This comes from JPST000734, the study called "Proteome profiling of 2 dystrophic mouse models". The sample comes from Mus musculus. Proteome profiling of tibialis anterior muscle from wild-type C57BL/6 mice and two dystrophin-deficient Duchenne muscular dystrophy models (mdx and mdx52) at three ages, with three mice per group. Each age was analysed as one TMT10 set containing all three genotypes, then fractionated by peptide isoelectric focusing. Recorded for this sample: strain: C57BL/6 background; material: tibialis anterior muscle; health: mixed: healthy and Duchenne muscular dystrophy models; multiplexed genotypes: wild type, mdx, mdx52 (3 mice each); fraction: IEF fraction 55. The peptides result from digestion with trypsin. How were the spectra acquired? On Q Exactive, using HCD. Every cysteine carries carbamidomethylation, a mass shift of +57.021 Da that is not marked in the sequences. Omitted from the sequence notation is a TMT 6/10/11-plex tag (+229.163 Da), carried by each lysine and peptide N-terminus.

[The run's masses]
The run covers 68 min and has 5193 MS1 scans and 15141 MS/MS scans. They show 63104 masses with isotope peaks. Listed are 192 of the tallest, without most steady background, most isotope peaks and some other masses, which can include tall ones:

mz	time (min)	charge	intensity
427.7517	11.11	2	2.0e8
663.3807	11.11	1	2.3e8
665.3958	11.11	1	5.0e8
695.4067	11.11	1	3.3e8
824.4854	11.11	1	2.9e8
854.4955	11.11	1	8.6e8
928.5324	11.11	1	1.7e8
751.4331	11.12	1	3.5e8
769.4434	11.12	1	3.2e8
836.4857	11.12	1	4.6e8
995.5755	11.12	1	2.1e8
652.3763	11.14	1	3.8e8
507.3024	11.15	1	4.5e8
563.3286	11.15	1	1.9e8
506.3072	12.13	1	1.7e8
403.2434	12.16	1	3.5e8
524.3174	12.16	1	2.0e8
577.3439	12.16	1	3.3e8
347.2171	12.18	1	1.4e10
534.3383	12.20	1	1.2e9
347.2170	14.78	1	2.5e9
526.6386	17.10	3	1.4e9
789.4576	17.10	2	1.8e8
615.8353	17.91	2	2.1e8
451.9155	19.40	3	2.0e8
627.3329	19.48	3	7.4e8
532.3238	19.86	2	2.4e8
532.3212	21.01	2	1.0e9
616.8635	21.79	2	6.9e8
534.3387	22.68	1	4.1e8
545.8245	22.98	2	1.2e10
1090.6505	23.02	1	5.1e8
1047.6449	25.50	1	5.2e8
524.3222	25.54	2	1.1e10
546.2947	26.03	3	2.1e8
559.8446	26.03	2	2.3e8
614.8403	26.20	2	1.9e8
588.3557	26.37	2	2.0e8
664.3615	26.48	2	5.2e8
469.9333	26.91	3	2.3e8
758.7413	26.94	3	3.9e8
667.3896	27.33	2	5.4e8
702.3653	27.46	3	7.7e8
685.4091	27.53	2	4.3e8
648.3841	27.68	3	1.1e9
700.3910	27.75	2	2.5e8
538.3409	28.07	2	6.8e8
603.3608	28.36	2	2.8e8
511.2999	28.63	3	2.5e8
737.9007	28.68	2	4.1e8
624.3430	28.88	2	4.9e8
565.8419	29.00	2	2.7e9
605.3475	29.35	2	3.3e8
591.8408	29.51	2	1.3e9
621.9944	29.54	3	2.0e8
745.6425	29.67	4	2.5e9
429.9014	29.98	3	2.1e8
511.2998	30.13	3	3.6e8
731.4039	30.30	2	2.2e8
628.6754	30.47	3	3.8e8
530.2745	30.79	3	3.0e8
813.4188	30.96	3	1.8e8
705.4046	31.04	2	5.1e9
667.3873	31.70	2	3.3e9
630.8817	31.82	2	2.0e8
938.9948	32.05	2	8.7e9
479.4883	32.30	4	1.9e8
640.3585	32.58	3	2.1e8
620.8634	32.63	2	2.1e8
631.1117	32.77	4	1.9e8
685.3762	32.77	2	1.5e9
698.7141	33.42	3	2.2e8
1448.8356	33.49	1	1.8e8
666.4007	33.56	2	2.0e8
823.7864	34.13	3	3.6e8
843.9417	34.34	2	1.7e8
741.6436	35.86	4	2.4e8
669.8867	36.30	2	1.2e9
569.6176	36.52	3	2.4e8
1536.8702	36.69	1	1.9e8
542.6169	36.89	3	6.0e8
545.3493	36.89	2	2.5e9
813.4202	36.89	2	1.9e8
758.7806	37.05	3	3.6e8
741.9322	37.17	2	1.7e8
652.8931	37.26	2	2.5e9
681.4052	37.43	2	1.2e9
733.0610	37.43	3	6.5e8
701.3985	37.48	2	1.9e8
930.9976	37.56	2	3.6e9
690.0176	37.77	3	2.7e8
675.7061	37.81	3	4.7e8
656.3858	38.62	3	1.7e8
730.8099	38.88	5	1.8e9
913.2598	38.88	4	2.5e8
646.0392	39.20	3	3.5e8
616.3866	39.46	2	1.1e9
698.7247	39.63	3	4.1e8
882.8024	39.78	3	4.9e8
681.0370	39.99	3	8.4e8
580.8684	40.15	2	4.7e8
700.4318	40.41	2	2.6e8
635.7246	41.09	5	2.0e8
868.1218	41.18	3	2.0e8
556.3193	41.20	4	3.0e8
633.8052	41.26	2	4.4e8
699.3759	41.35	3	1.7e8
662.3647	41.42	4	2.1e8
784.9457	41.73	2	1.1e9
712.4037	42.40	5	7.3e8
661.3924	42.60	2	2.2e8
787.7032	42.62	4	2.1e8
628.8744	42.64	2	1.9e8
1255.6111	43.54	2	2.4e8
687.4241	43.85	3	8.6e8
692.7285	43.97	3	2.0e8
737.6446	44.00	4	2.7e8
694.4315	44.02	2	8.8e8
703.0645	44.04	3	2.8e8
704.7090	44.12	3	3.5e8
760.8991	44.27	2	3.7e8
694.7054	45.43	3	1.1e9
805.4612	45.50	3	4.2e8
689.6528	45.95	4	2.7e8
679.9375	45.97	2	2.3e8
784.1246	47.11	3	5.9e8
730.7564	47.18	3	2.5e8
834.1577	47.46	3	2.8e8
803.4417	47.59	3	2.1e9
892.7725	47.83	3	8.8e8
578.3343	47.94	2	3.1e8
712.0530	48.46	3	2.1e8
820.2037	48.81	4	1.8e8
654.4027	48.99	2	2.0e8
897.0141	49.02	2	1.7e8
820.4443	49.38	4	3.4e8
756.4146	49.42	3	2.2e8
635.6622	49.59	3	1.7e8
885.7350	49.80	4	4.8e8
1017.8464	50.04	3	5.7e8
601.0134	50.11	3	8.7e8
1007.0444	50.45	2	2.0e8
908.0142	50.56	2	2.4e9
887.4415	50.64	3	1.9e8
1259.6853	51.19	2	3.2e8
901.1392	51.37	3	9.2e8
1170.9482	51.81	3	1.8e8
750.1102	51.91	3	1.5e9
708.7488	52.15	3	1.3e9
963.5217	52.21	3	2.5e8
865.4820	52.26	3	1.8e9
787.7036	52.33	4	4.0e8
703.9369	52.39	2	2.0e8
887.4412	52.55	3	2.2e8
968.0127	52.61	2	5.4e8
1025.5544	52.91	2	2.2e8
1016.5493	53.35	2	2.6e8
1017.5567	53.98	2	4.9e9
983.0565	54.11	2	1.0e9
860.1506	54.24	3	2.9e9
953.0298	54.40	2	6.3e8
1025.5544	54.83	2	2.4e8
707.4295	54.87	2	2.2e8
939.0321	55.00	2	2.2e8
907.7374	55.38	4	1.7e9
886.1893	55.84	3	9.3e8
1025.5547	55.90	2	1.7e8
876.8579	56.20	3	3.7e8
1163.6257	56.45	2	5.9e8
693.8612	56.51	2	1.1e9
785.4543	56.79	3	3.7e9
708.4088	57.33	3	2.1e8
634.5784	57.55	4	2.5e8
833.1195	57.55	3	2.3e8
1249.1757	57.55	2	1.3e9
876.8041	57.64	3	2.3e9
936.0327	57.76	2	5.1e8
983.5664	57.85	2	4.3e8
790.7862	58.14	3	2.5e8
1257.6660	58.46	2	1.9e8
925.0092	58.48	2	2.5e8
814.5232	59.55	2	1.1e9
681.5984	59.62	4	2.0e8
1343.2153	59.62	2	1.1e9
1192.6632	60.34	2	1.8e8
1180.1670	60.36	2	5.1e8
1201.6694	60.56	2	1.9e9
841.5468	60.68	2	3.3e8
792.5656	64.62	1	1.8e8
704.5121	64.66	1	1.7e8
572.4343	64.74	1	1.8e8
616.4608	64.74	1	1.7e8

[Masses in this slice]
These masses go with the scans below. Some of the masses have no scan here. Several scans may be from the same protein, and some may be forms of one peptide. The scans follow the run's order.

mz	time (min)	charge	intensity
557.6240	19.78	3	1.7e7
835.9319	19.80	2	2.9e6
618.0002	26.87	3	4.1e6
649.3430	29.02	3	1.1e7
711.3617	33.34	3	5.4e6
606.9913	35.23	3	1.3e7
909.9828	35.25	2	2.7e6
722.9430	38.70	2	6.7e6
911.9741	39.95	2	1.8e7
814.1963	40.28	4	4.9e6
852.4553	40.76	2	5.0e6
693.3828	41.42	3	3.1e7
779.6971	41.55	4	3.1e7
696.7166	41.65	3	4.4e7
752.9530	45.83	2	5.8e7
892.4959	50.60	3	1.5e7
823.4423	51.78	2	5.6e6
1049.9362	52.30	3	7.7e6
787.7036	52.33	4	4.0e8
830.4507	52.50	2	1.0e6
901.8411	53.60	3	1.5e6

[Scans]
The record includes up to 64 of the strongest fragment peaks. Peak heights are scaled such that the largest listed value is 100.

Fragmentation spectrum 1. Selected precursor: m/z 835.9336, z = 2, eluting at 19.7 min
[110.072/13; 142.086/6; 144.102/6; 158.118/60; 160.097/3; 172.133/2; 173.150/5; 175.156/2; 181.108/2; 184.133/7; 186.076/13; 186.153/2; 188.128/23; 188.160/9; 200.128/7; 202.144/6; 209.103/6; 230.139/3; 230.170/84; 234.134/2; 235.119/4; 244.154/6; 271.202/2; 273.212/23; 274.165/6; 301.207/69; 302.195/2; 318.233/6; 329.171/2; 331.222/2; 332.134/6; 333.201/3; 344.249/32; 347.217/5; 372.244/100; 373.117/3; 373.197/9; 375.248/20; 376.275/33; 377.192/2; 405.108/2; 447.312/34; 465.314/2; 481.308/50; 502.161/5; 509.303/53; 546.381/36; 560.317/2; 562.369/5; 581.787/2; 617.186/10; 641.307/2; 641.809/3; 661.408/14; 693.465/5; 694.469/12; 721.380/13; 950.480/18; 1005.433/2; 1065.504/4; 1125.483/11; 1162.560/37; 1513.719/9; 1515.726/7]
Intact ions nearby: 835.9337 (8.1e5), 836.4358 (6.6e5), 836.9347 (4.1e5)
Rank 1: AAHPDCEDVAK (near certain, 99%)
Protein: Armadillo repeat-containing protein 6 (Armc6, Q8BNU0)
Fragment assignments:
* 372.24 = b2
* 230.17 = intact tag
* 301.21 = b1
* 509.30 = b3
* 481.31 = a3
* 1162.56 = y8
* 546.38 = y3
* 447.31 = y2
* 376.28 = y1
* 344.25 = a2
* 273.21 = a1
* 950.48 = y6
* 661.41 = y4
* 721.38 = b5
* 110.07 = immonium H
* 1125.48 = b8
* 617.19 = int(PDCED)
* 209.10 = int(AH)
* 502.16 = int(PDCE)
* 1065.50 = y7
* 235.12 = int(HP)
* 373.12 = int(PDC)
* 641.81 = y9-H2O^2 M+1
* 641.31 = y9-H2O^2
* 181.11 = int(AH-CO)
* 405.11 = int(DCE)
* 581.79 = y8^2

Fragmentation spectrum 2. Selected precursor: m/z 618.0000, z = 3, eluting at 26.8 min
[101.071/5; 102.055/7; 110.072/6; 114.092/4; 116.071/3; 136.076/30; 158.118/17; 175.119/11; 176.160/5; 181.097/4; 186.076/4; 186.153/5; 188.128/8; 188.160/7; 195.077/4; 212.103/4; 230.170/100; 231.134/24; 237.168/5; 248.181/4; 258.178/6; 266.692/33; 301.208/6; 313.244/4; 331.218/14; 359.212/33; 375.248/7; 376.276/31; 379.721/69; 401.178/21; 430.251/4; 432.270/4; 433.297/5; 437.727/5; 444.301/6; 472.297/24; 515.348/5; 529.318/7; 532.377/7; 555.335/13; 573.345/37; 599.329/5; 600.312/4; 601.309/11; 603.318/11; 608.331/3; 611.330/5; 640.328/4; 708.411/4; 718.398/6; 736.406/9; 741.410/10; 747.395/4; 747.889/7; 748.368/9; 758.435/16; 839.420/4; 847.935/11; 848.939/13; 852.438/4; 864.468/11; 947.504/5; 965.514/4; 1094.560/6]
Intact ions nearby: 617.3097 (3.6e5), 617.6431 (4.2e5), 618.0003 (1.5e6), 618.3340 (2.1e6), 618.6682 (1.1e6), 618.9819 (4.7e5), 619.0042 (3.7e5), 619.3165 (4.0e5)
Rank 1: ELTYQTEED(-18.01)RK (likely, 80%); alternatively ELTYQTEE(-18.01)DRK (long shot, 10%)
The fragments leave the site open.
Protein: Myosin-4 (Myh4, Q5SX39) (or a close relative)
Fragment assignments, taking the likeliest candidate:
* 230.17 = intact tag
* 379.72 = y4^2
* 573.35 = b3
* 266.69 = y2^2
* 359.21 = b1
* 376.28 = y1
* 136.08 = immonium Y
* 472.30 = b2
* 758.44 = y4
* 331.22 = a1
* 555.34 = b3-H2O
* 864.47 = b5
* 741.41 = y4-NH3
* 736.41 = b4
* 102.06 = immonium E
* 532.38 = y2
* 258.18 = y2-NH3^2
* 718.40 = b4-H2O
* 444.30 = a2
* 1094.56 = b7
* 515.35 = y2-NH3
* 101.07 = immonium Q
* 947.50 = b6-H2O
* 965.51 = b6
* 747.40 = y10^2
* 708.41 = a4
* 640.33 = y8^2

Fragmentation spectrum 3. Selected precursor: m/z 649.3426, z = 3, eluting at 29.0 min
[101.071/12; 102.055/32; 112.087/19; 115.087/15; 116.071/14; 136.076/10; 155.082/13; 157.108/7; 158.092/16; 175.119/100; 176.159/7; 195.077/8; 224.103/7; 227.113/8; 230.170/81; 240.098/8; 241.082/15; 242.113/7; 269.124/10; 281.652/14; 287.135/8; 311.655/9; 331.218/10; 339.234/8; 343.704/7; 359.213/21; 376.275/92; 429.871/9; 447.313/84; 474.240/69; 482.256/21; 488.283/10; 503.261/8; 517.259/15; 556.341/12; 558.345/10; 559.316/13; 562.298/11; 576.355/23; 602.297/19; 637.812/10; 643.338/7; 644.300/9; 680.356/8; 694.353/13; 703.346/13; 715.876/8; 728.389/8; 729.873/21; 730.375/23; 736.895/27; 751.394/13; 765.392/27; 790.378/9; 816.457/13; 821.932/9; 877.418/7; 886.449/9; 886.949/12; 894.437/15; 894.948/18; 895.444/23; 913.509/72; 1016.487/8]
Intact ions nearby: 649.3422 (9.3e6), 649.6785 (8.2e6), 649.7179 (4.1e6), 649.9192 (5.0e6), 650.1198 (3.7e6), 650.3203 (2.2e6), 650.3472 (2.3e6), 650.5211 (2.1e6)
Rank 1: EDQTSSRPGSLAALER (near certain, 99%)
Protein: Smoothelin (Smtn, Q921U8)
Fragment assignments:
* 175.12 = y1
* 230.17 = intact tag
* 913.51 = y9
* 474.24 = b2
* 102.06 = immonium E
* 736.90 = y14^2
* 765.39 = b13^2
* 730.38 = b12^2 M+1
* 729.87 = b12^2
* 359.21 = b1
* 602.30 = b3
* 112.09 = immonium R-NH3
* 158.09 = y1-NH3
* 517.26 = b7^2
* 703.35 = b4
* 816.46 = y8
* 155.08 = int(PG)
* 559.32 = y5
* 694.35 = b11^2
* 101.07 = immonium Q
* 886.95 = b15^2 M+1
* 331.22 = a1
* 488.28 = y4
* 637.81 = b10^2
* 886.45 = b15^2
* 821.93 = b14^2
* 790.38 = b5
* 287.14 = y2-NH3
* 1016.49 = b7-NH3
* 224.10 = int(PGS-H2O)
* 157.11 = y1-H2O
* 877.42 = b6
* 643.34 = parent-H2O^3
* 242.11 = int(PGS)

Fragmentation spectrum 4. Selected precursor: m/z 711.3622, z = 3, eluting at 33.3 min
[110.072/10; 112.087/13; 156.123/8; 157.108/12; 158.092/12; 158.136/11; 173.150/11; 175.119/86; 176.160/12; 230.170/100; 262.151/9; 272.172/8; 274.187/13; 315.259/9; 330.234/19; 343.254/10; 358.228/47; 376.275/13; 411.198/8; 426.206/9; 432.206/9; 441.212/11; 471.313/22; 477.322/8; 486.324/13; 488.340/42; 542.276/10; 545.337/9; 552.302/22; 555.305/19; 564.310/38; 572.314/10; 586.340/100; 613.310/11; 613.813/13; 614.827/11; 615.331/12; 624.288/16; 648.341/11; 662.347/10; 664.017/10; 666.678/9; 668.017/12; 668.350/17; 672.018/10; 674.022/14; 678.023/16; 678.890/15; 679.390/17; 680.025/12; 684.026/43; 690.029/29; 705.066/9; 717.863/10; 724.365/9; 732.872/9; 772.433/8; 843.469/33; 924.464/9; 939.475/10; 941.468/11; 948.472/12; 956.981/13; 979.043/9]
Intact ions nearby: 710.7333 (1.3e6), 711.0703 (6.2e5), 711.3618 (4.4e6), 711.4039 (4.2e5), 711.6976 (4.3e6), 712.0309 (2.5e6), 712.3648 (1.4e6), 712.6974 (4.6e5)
Rank 1: QLDEKDAM(+15.99)VSQLSR + a calcium ion in place of two protons (+37.947 Da) (site open) (toss-up, 40%)
Protein: Myosin-4 (Myh4, Q5SX39), if the peptide is right
Fragment assignments:
* 230.17 = intact tag
* 586.34 = b3
* 175.12 = y1
* 358.23 = b1
* 843.47 = y8-CH4SO
* 690.03 = parent-CH4SO^3
* 471.31 = b2
* 330.23 = a1
* 112.09 = immonium R-NH3
* 613.81 = b6^2 M+1
* 158.09 = y1-NH3
* 157.11 = y1-H2O
* 613.31 = b6^2
* 572.31 = y5-H2O
* 262.15 = y2
* 772.43 = y7-CH4SO

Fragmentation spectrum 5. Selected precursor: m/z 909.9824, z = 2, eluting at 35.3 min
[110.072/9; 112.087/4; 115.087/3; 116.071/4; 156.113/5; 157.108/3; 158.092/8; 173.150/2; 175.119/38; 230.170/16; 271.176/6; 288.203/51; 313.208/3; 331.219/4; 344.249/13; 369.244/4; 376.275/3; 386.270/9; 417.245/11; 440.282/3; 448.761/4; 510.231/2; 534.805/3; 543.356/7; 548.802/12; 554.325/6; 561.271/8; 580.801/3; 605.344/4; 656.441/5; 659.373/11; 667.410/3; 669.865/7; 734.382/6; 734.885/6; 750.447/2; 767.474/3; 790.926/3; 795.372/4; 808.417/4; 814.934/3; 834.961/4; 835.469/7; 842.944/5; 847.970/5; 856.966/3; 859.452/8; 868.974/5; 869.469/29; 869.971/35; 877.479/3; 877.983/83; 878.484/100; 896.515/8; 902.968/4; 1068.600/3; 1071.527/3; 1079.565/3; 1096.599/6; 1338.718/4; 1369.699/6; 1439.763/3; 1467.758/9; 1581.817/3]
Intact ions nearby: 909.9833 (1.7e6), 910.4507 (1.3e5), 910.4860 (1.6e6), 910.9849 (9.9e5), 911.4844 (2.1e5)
Rank 1: RANLM(+15.99)Q(+0.98)AEIEELR (near certain, 98%)
Protein: Myosin-4 (Myh4, Q5SX39)
Fragment assignments:
* 878.48 = parent-CH4SO^2 M+1
* 877.98 = parent-CH4SO^2
* 288.20 = y2
* 175.12 = y1
* 230.17 = intact tag
* 659.37 = y5
* 417.25 = y3
* 1467.76 = b11-CH4SO
* 386.27 = b1
* 859.45 = y7
* 896.52 = b6-CH4SO
* 158.09 = y1-NH3
* 543.36 = a3
* 554.33 = b3-NH3
* 271.18 = y2-NH3
* 1096.60 = b8-CH4SO
* 1369.70 = y12-CH4SO
* 112.09 = immonium R-NH3
* 1338.72 = b10-CH4SO
* 1071.53 = y9-CH4SO
* 767.47 = b5-CH4SO
* 580.80 = b8^2
* 440.28 = b2-NH3
* 667.41 = b4-NH3
* 157.11 = y1-H2O

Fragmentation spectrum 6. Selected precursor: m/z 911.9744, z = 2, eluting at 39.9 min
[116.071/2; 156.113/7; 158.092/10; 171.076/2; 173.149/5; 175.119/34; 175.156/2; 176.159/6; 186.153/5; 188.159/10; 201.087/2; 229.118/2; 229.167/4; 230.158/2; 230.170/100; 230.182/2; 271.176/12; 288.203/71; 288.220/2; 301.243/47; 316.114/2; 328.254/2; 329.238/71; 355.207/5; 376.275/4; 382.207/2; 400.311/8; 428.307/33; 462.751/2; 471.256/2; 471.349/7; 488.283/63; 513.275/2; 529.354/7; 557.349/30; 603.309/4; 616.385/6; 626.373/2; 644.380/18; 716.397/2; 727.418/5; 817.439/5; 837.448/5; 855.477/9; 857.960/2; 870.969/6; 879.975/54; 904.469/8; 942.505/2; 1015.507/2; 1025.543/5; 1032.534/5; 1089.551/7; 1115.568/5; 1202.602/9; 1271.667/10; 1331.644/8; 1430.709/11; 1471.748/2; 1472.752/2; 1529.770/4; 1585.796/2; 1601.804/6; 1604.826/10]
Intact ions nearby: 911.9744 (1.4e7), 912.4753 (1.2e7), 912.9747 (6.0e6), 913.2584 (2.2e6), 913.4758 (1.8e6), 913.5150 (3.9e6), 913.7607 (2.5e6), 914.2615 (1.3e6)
Rank 1: VVESM(+15.99)QSTLDAEIR (near certain, 99%)
Protein: Myosin-4 (Myh4, Q5SX39) (or a close relative)
Fragment assignments:
* 230.17 = intact tag
* 288.20 = y2
* 329.24 = b1
* 488.28 = y4
* 879.98 = parent-CH4SO^2
* 301.24 = a1
* 175.12 = y1
* 428.31 = b2
* 557.35 = b3
* 644.38 = b4
* 271.18 = y2-NH3
* 1430.71 = y13-CH4SO
* 158.09 = y1-NH3
* 1271.67 = b10-CH4SO
* 1202.60 = y11-CH4SO
* 855.48 = b6-CH4SO
* 400.31 = a2
* 904.47 = y8
* 1331.64 = y12-CH4SO
* 529.35 = a3
* 1089.55 = b8-H2O
* 616.39 = a4
* 727.42 = b5-CH4SO
* 1032.53 = y9
* 817.44 = y7
* 1115.57 = y10-CH4SO
* 603.31 = y5
* 716.40 = y6
* 201.09 = int(AE)
* 1472.75 = b12-CH4SO M+1
* 942.51 = b7-CH4SO
* 229.12 = int(VE)
* 471.26 = y4-NH3
* 316.11 = int(DAE)
* 1471.75 = b12-CH4SO
* 1015.51 = y9-NH3
* 626.37 = b4-H2O

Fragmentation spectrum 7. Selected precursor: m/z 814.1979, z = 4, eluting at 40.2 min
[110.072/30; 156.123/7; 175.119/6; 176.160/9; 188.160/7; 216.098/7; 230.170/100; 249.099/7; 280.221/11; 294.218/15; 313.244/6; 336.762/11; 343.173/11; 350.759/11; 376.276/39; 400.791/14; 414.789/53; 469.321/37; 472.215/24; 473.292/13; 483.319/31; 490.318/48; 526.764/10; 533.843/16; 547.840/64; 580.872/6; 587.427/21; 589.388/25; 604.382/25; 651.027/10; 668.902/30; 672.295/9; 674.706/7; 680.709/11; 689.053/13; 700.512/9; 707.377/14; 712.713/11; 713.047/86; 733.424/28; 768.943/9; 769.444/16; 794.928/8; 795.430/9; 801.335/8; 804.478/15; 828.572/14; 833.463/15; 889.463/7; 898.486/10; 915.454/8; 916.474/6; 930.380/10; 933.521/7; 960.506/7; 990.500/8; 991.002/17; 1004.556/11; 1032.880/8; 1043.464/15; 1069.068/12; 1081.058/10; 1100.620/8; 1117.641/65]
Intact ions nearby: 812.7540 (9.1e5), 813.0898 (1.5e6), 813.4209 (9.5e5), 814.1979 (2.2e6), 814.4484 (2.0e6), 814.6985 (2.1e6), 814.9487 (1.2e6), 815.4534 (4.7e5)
Rank 1: KIQHELEEAEERADIAESQVNK (toss-up, 50%); alternatively KLQHELEEAEERADIAESQVNK (toss-up, 50%)
These differ only by I and L, which have the same mass.
Protein: Myosin-4 (Myh4, Q5SX39) (or a close relative)
Fragment assignments, taking the likeliest candidate:
* 230.17 = intact tag
* 713.05 = b14^3
* 1117.64 = y8
* 547.84 = b5^2
* 414.79 = b3^2
* 490.32 = y2
* 376.28 = y1
* 483.32 = b4^2
* 668.90 = b7^2
* 110.07 = immonium H
* 733.42 = b8^2
* 589.39 = y3
* 604.38 = b6^2
* 472.22 = int(ERAD)
* 587.43 = b1
* 769.44 = b9^2 M+1
* 294.22 = b1^2
* 833.46 = b10^2
* 804.48 = y5
* 828.57 = b3
* 473.29 = y2-NH3
* 1069.07 = b14^2
* 1004.56 = y7
* 350.76 = b2^2
* 343.17 = int(RAD)
* 651.03 = b12^3
* 795.43 = y12^2 M+1
* 768.94 = b9^2
* 700.51 = b2
* 1100.62 = y8-NH3
* 794.93 = y12^2
* 674.71 = b13^3
* 933.52 = y6
* 216.10 = int(SQ)

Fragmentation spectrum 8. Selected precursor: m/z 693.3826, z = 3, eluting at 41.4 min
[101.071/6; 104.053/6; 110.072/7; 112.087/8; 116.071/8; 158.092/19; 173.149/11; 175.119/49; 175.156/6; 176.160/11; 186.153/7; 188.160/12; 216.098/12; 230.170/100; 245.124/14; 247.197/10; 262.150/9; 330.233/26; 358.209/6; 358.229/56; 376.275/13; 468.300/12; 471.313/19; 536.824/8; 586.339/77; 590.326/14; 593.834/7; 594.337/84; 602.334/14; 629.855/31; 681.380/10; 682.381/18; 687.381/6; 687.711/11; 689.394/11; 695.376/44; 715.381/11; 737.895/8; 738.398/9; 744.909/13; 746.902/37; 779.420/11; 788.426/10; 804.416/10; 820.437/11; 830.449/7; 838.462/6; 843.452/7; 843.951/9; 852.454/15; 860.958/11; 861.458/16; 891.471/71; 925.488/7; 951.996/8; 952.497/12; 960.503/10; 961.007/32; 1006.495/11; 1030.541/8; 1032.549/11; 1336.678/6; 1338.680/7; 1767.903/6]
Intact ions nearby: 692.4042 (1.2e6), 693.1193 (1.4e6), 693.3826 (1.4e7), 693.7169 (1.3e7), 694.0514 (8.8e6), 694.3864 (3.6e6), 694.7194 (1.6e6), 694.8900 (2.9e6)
Rank 1: QLDEKDAMVSQLSR (near certain, 99%)
Protein: Myosin-4 (Myh4, Q5SX39)
Fragment assignments:
* 230.17 = intact tag
* 594.34 = b6^2
* 586.34 = b3
* 891.47 = y8
* 358.23 = b1
* 175.12 = y1
* 695.38 = b8^2
* 746.90 = y11^2
* 629.86 = b7^2
* 330.23 = a1
* 158.09 = y1-NH3
* 471.31 = b2
* 682.38 = y10^2
* 861.46 = y13^2 M+1
* 852.45 = b11^2
* 602.33 = int(DEK)
* 590.33 = y5
* 245.12 = y2-NH3
* 744.91 = b9^2
* 216.10 = int(SQ)
* 1006.50 = y9
* 715.38 = b4
* 687.71 = parent-NH3^3
* 820.44 = y7
* 779.42 = b10-H2O^2
* 860.96 = y13^2
* 689.39 = y6
* 788.43 = b10^2
* 804.42 = y12^2
* 262.15 = y2
* 738.40 = y11-H2O^2 M+1
* 843.95 = b11-H2O^2 M+1
* 737.90 = y11-H2O^2
* 536.82 = b5^2
* 112.09 = immonium R-NH3
* 843.45 = b11-H2O^2
* 687.38 = parent-H2O^3
* 104.05 = immonium M
* 101.07 = immonium Q
* 358.21 = y3-NH3

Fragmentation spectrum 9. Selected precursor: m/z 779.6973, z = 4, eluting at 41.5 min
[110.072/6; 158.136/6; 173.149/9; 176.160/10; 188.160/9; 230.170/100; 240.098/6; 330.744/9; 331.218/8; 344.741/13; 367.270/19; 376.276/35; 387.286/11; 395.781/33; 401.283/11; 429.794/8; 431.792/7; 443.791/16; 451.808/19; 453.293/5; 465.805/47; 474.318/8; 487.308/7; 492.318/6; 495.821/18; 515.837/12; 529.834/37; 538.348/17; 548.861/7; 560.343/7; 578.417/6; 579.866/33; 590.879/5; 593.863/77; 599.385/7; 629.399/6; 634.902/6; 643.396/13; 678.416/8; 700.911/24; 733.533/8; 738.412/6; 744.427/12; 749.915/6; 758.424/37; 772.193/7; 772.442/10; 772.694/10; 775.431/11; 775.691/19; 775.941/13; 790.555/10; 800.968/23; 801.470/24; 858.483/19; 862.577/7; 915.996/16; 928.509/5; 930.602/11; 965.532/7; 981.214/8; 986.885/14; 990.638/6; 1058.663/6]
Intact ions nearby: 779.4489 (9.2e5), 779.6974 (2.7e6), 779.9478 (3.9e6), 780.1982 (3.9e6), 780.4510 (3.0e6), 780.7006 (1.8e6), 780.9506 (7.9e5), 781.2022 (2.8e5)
Rank 1: TKLEQQVDDLE(-18.01)GSLEQEKK (toss-up, 50%); alternatively TKLEQQVDDLEGS(-18.01)LEQEKK (long shot, 30%); alternatively TKLEQQVDDLEGSLE(-18.01)QEKK (long shot, 5%)
The fragments leave the site open.
Protein: Myosin-4 (Myh4, Q5SX39) (or a close relative)
Fragment assignments, taking the likeliest candidate:
* 230.17 = intact tag
* 593.86 = b6^2
* 465.81 = b4^2
* 758.42 = b9^2
* 529.83 = b5^2
* 376.28 = y1
* 700.91 = b8^2
* 801.47 = y10^2 M+1
* 800.97 = y10^2
* 367.27 = y2^2
* 858.48 = y11^2
* 495.82 = y4^2
* 916.00 = y12^2
* 643.40 = b7^2
* 344.74 = b2^2
* 744.43 = y9^2
* 401.28 = b3^2
* 930.60 = b4
* 733.53 = y2
* 331.22 = b1
* 431.79 = y3^2
* 560.34 = y5^2
* 965.53 = y13^2
* 862.58 = y3
* 487.31 = y4-NH3^2
* 749.92 = b9-NH3^2
* 990.64 = y4
* 1058.66 = b5

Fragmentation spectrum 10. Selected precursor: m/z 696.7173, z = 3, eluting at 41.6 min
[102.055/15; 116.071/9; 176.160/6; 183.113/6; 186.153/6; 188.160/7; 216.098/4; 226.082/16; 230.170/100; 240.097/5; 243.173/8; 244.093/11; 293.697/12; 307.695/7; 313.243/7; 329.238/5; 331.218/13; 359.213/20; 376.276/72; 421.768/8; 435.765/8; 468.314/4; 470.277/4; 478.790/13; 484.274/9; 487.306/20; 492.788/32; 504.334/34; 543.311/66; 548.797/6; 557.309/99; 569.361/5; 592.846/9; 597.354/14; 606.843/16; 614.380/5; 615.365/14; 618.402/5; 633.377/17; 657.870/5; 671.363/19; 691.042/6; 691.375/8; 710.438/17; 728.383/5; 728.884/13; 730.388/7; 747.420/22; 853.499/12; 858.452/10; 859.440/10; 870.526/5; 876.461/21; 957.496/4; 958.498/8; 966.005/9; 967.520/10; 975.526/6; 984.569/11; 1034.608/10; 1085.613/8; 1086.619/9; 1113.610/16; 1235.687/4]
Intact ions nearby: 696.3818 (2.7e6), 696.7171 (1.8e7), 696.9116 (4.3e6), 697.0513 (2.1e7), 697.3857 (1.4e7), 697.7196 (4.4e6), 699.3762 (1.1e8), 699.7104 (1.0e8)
Rank 1: VRELE(+14.02)NEVENEQK (very likely, 90%)
Protein: Myosin-4 (Myh4, Q5SX39)
Fragment assignments:
* 230.17 = intact tag
* 557.31 = b7^2
* 376.28 = y1
* 504.33 = y2
* 492.79 = b6^2
* 747.42 = y4
* 876.46 = y5
* 487.31 = y2-NH3
* 671.36 = b9^2
* 710.44 = b4-NH3
* 633.38 = y3
* 226.08 = int(NE-H2O)
* 1113.61 = b7
* 606.84 = b8^2
* 102.06 = immonium E
* 597.35 = b3-NH3
* 615.37 = y3-H2O
* 728.88 = y10-H2O^2
* 853.50 = b5-NH3
* 984.57 = b6
* 244.09 = int(NE)
* 858.45 = y5-H2O
* 859.44 = y5-NH3
* 1086.62 = a7 M+1
* 484.27 = b6-NH3^2
* 691.38 = parent-NH3^3 M+1
* 435.77 = b5^2
* 958.50 = y6-NH3
* 243.17 = b2^2
* 1085.61 = a7
* 307.70 = b3^2
* 730.39 = y4-NH3
* 548.80 = b7-NH3^2
* 975.53 = y6
* 691.04 = parent-NH3^3
* 728.38 = b10^2
* 870.53 = b5
* 329.24 = b1
* 614.38 = b3
* 216.10 = int(NE-CO)
* 468.31 = b2-NH3

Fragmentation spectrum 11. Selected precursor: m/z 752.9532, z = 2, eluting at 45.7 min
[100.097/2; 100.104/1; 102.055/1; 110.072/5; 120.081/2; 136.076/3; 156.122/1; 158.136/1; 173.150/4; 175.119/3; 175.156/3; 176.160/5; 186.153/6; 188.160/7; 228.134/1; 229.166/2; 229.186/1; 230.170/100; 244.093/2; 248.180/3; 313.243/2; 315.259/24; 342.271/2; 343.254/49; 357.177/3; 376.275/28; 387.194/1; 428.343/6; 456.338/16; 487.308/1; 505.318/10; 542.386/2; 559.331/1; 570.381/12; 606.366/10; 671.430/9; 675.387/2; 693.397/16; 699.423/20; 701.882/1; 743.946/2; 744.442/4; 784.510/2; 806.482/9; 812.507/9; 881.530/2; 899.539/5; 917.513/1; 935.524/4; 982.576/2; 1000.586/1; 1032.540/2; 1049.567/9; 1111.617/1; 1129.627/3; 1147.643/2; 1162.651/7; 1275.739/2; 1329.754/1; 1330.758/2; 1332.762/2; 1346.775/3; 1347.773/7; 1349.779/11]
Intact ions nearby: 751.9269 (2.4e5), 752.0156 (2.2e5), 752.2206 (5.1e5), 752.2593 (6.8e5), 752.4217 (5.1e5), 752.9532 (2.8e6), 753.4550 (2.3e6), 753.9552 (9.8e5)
Rank 1: LINELSTQ(+0.98)K (near certain, 99%)
Protein: Myosin-4 (Myh4, Q5SX39)
Fragment assignments:
* 230.17 = intact tag
* 343.25 = b1
* 376.28 = y1
* 315.26 = a1
* 699.42 = b4
* 456.34 = b2
* 693.40 = y4
* 570.38 = b3
* 606.37 = y3
* 505.32 = y2
* 812.51 = b5
* 806.48 = y5
* 1049.57 = y7
* 671.43 = a4
* 1162.65 = y8
* 428.34 = a2
* 899.54 = b6
* 935.52 = y6
* 744.44 = parent-NH3^2
* 1129.63 = b8
* 357.18 = int(INE)
* 982.58 = b7-H2O
* 675.39 = y4-H2O
* 743.95 = parent-H2O^2
* 542.39 = a3
* 1032.54 = y7-NH3
* 784.51 = a5
* 244.09 = int(NE)
* 881.53 = b6-H2O
* 1000.59 = b7
* 228.13 = int(IN)
* 487.31 = y2-H2O
* 102.06 = immonium E
* 1111.62 = b8-H2O
* 917.51 = y6-H2O

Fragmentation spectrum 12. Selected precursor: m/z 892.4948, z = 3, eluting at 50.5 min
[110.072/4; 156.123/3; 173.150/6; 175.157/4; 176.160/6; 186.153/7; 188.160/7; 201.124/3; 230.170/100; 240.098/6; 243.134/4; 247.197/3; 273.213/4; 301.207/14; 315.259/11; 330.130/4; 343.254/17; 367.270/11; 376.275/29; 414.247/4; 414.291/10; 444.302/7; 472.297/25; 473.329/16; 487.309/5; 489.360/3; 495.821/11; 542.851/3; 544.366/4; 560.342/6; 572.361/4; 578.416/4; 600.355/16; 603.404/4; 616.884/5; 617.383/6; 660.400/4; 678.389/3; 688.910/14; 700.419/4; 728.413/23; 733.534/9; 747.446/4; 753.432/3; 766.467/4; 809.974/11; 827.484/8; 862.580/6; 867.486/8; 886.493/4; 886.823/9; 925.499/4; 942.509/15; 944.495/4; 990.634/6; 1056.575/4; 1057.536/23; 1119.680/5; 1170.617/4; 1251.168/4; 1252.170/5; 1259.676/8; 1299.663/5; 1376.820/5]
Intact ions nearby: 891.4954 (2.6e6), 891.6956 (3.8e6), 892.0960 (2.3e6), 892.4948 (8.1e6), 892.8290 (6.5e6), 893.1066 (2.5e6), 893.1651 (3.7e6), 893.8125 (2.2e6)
Rank 1: LEQQVDDLEGSLEQEKK (near certain, 99%)
Protein: Myosin-4 (Myh4, Q5SX39) (or a close relative)
Fragment assignments:
* 230.17 = intact tag
* 376.28 = y1
* 472.30 = b2
* 1057.54 = b7
* 728.41 = b4
* 343.25 = b1
* 600.36 = b3
* 942.51 = b6
* 688.91 = y8^2
* 315.26 = a1
* 809.97 = y10^2
* 495.82 = y4^2
* 367.27 = y2^2
* 733.53 = y2
* 886.82 = parent-NH3^3
* 827.48 = b5
* 867.49 = y11^2
* 444.30 = a2
* 617.38 = y6^2 M+1
* 560.34 = y5^2
* 862.58 = y3
* 990.63 = y4
* 1119.68 = y5
* 1376.82 = y8
* 616.88 = y6^2
* 1299.66 = b9
* 487.31 = y4-NH3^2
* 1170.62 = b8
* 700.42 = a4
* 660.40 = y7^2
* 886.49 = parent-H2O^3
* 330.13 = int(VDD)
* 243.13 = int(LE)
* 572.36 = a3
* 201.12 = int(SL)
* 753.43 = y9^2

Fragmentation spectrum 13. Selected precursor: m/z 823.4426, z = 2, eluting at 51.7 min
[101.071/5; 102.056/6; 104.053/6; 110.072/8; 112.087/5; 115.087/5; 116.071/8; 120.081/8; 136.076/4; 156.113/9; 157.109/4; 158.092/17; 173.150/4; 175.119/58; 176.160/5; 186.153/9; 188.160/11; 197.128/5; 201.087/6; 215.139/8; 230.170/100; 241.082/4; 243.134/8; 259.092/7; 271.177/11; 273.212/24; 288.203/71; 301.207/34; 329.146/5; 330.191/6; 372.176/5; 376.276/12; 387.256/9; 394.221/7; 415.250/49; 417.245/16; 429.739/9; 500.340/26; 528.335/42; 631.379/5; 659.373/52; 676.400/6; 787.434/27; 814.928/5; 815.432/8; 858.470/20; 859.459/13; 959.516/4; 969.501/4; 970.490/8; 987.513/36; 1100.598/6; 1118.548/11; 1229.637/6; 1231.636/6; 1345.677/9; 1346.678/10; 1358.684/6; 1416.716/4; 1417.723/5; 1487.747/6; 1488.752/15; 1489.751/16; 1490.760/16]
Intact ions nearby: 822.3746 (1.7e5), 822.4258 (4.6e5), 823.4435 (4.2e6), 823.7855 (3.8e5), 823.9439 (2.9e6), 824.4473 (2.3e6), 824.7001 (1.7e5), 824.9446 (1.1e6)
Relative to scan 5, the neutral mass is about 173.08 Da lighter. Shared peaks include that scan's y1, y2, y3 and y7.
Rank 1: ANLMQAEIEELR (near certain, 99%)
Protein: Myosin-4 (Myh4, Q5SX39)
Fragment assignments:
* 230.17 = intact tag
* 288.20 = y2
* 175.12 = y1
* 659.37 = b4
* 415.25 = b2
* 528.34 = b3
* 987.51 = b7
* 301.21 = b1
* 787.43 = b5
* 500.34 = a3
* 273.21 = a1
* 858.47 = b6
* 158.09 = y1-NH3
* 417.25 = y3
* 859.46 = y7
* 271.18 = y2-NH3
* 1118.55 = y9
* 1346.68 = y11 M+1
* 1345.68 = y11
* 387.26 = a2
* 243.13 = int(EI)
* 815.43 = parent-NH3^2 M+1
* 215.14 = int(EI-CO)
* 970.49 = b7-NH3
* 259.09 = int(EE)
* 1100.60 = b8
* 201.09 = int(AE)
* 104.05 = immonium M
* 1229.64 = b9
* 1231.64 = y10
* 102.06 = immonium E
* 1358.68 = b10
* 814.93 = parent-NH3^2
* 372.18 = int(EIE)
* 631.38 = a4
* 112.09 = immonium R-NH3
* 329.15 = int(QAE)
* 101.07 = immonium Q
* 157.11 = y1-H2O
* 959.52 = a7
* 241.08 = int(EE-H2O)
* 969.50 = b7-H2O

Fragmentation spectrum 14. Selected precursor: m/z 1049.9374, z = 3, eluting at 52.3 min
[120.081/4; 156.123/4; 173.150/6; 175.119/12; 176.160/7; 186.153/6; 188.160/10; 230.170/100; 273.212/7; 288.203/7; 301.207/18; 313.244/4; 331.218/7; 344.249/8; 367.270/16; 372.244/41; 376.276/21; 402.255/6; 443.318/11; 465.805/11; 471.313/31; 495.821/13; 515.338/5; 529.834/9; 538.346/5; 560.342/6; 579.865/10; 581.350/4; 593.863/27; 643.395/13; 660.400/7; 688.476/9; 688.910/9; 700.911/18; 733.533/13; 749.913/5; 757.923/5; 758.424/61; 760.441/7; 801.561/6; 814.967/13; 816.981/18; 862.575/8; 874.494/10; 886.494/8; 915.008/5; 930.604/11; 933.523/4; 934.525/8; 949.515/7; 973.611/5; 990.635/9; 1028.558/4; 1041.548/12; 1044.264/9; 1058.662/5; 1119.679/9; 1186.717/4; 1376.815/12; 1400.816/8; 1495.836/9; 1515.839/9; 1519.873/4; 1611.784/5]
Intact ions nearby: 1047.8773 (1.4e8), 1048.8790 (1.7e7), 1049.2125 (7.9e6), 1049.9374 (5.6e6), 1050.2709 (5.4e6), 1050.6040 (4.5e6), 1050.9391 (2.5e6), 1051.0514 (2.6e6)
Against scan 12, the neutral mass is about 472.33 Da heavier. Recurring here: that scan's y3, y4, y4^2, y5, y5^2, y7^2, y8 and y8^2.
Rank 1: TKLEQQVDDLE(+14.02)GSLEQEKK (very likely, 90%)
Protein: Myosin-4 (Myh4, Q5SX39) (or a close relative)
Fragment assignments:
* 230.17 = intact tag
* 758.42 = b9^2
* 593.86 = b6^2
* 376.28 = y1
* 700.91 = b8^2
* 816.98 = y10^2
* 367.27 = y2^2
* 814.97 = b10^2
* 495.82 = y4^2
* 643.40 = b7^2
* 733.53 = y2
* 1376.82 = y8
* 930.60 = b4
* 465.81 = b4^2
* 874.49 = y11^2
* 990.64 = y4
* 1044.26 = parent-NH3^3
* 1515.84 = b9
* 1119.68 = y5
* 688.91 = y8^2
* 688.48 = b2
* 529.83 = b5^2
* 862.58 = y3
* 886.49 = b11^2
* 1400.82 = b8
* 949.52 = b13-H2O^2
* 331.22 = b1
* 760.44 = y9^2
* 660.40 = y7^2
* 801.56 = b3
* 560.34 = y5^2
* 749.91 = b9-NH3^2
* 1058.66 = b5
* 973.61 = y4-NH3
* 915.01 = b12^2
* 1519.87 = y9
* 1186.72 = b6

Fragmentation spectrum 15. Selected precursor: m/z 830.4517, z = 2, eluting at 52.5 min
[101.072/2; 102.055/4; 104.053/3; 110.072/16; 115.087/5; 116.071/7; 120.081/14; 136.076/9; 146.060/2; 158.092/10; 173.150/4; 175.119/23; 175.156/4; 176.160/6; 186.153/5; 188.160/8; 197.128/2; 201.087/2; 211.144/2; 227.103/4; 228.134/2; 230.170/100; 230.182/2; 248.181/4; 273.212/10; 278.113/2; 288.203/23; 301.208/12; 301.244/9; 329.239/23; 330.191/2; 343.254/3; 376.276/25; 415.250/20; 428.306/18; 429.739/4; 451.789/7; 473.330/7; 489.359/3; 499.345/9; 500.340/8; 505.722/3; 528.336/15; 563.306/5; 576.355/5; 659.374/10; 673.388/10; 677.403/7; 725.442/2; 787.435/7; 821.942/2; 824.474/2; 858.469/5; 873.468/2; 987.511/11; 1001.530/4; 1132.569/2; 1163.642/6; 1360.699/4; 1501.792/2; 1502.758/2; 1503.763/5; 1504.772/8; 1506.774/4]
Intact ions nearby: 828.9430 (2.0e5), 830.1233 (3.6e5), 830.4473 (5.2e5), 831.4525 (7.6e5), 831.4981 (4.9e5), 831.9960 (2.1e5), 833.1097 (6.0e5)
Rank 1: ANLMQAEIE(+14.02)ELR (toss-up, 45%); alternatively ANLMQAEIEE(+14.02)LR (toss-up, 45%)
The fragments leave the site open.
Protein: Myosin-4 (Myh4, Q5SX39)
Fragment assignments, taking the likeliest candidate:
* 230.17 = intact tag
* 175.12 = y1
* 288.20 = y2
* 415.25 = b2
* 528.34 = b3
* 301.21 = b1
* 987.51 = b7
* 659.37 = b4
* 158.09 = y1-NH3
* 273.21 = a1
* 673.39 = y5
* 500.34 = a3
* 787.44 = b5
* 858.47 = b6
* 102.06 = immonium E
* 1001.53 = y8
* 104.05 = immonium M
* 1132.57 = y9
* 873.47 = y7
* 101.07 = immonium Q
* 821.94 = parent-NH3^2

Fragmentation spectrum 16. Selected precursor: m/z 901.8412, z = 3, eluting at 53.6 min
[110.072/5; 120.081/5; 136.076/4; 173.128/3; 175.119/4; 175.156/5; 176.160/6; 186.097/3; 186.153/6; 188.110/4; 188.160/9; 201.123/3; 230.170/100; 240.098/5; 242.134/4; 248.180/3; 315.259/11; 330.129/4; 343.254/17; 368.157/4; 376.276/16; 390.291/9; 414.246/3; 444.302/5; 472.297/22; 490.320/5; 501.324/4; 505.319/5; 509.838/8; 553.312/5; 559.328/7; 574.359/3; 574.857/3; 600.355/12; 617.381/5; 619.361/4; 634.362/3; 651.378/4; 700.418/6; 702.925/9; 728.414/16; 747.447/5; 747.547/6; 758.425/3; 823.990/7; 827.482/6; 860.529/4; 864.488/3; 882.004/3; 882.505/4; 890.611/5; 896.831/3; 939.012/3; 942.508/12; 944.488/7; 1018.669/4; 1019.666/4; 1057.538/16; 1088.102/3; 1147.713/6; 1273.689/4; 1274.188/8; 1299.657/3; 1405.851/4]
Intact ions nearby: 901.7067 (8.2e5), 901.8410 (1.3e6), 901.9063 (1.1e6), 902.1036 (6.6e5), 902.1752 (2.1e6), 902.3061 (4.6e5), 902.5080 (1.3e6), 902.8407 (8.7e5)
Rank 1: LEQQVDDLEGSLE(+14.02)QE(+14.02)KK (long shot, 30%)
Protein: Myosin-4 (Myh4, Q5SX39) (or a close relative), if the peptide is right
Fragment assignments:
* 230.17 = intact tag
* 472.30 = b2
* 343.25 = b1
* 1057.54 = b7
* 376.28 = y1
* 728.41 = b4
* 600.36 = b3
* 942.51 = b6
* 315.26 = a1
* 702.93 = y8^2
* 823.99 = y10^2
* 827.48 = b5
* 700.42 = a4
* 1147.71 = y5
* 444.30 = a2
* 330.13 = int(VDD)
* 939.01 = y12^2
* 1299.66 = b9
* 574.86 = y5^2 M+1
* 574.36 = y5^2

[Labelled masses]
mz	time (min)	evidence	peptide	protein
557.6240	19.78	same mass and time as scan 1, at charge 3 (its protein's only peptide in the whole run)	AAHPDCEDVAK	Armc6 (rests on one peptide)
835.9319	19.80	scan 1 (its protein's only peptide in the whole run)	AAHPDCEDVAK	Armc6 (rests on one peptide)
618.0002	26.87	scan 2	ELTYQTEED(-18.01)RK (site uncertain)	Myh4 (or a close relative)
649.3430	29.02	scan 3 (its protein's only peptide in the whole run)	EDQTSSRPGSLAALER	Smtn (rests on one peptide)
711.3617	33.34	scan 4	QLDEKDAM(+15.99)VSQLSR with a calcium ion in place of two protons (+37.947 Da) (unlocalised) (only a guess)	Myh4, if the peptide is right
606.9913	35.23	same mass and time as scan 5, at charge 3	RANLM(+15.99)Q(+0.98)AEIEELR	Myh4
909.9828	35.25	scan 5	RANLM(+15.99)Q(+0.98)AEIEELR	Myh4
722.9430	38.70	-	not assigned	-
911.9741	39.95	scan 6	VVESM(+15.99)QSTLDAEIR	Myh4 (or a close relative)
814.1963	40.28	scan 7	KIQHELEEAEERADIAESQVNK (I or L uncertain)	Myh4 (or a close relative)
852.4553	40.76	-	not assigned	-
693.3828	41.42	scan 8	QLDEKDAMVSQLSR	Myh4
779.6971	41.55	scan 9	TKLEQQVDDLE(-18.01)GSLEQEKK (site uncertain)	Myh4 (or a close relative)
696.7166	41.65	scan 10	VRELE(+14.02)NEVENEQK	Myh4
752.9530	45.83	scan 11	LINELSTQ(+0.98)K	Myh4
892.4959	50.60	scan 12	LEQQVDDLEGSLEQEKK	Myh4 (or a close relative)
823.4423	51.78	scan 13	ANLMQAEIEELR	Myh4
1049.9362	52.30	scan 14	TKLEQQVDDLE(+14.02)GSLEQEKK	Myh4 (or a close relative)
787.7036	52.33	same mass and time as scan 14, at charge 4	TKLEQQVDDLE(+14.02)GSLEQEKK	Myh4 (or a close relative)
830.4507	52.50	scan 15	ANLMQAEIE(+14.02)ELR (site uncertain)	Myh4
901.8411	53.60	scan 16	LEQQVDDLEGSLE(+14.02)QE(+14.02)KK (only a guess)	Myh4 (or a close relative), if the peptide is right

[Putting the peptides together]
- Scans 2, 5, 6, 7, 8, 9, 10, 11, 12, 13, 14 and 15: 10 peptides of Myosin-4 (Myh4, Q5SX39). These scans cover residues 1029-1047, 1273-1281, 1294-1307, 1597-1610, 1681-1693, 1823-1835, 1853-1863 and 1902-1923 of its 1939 residues. 5 of the peptides could also come from a close relative. Scans 4 and 16 may belong here too.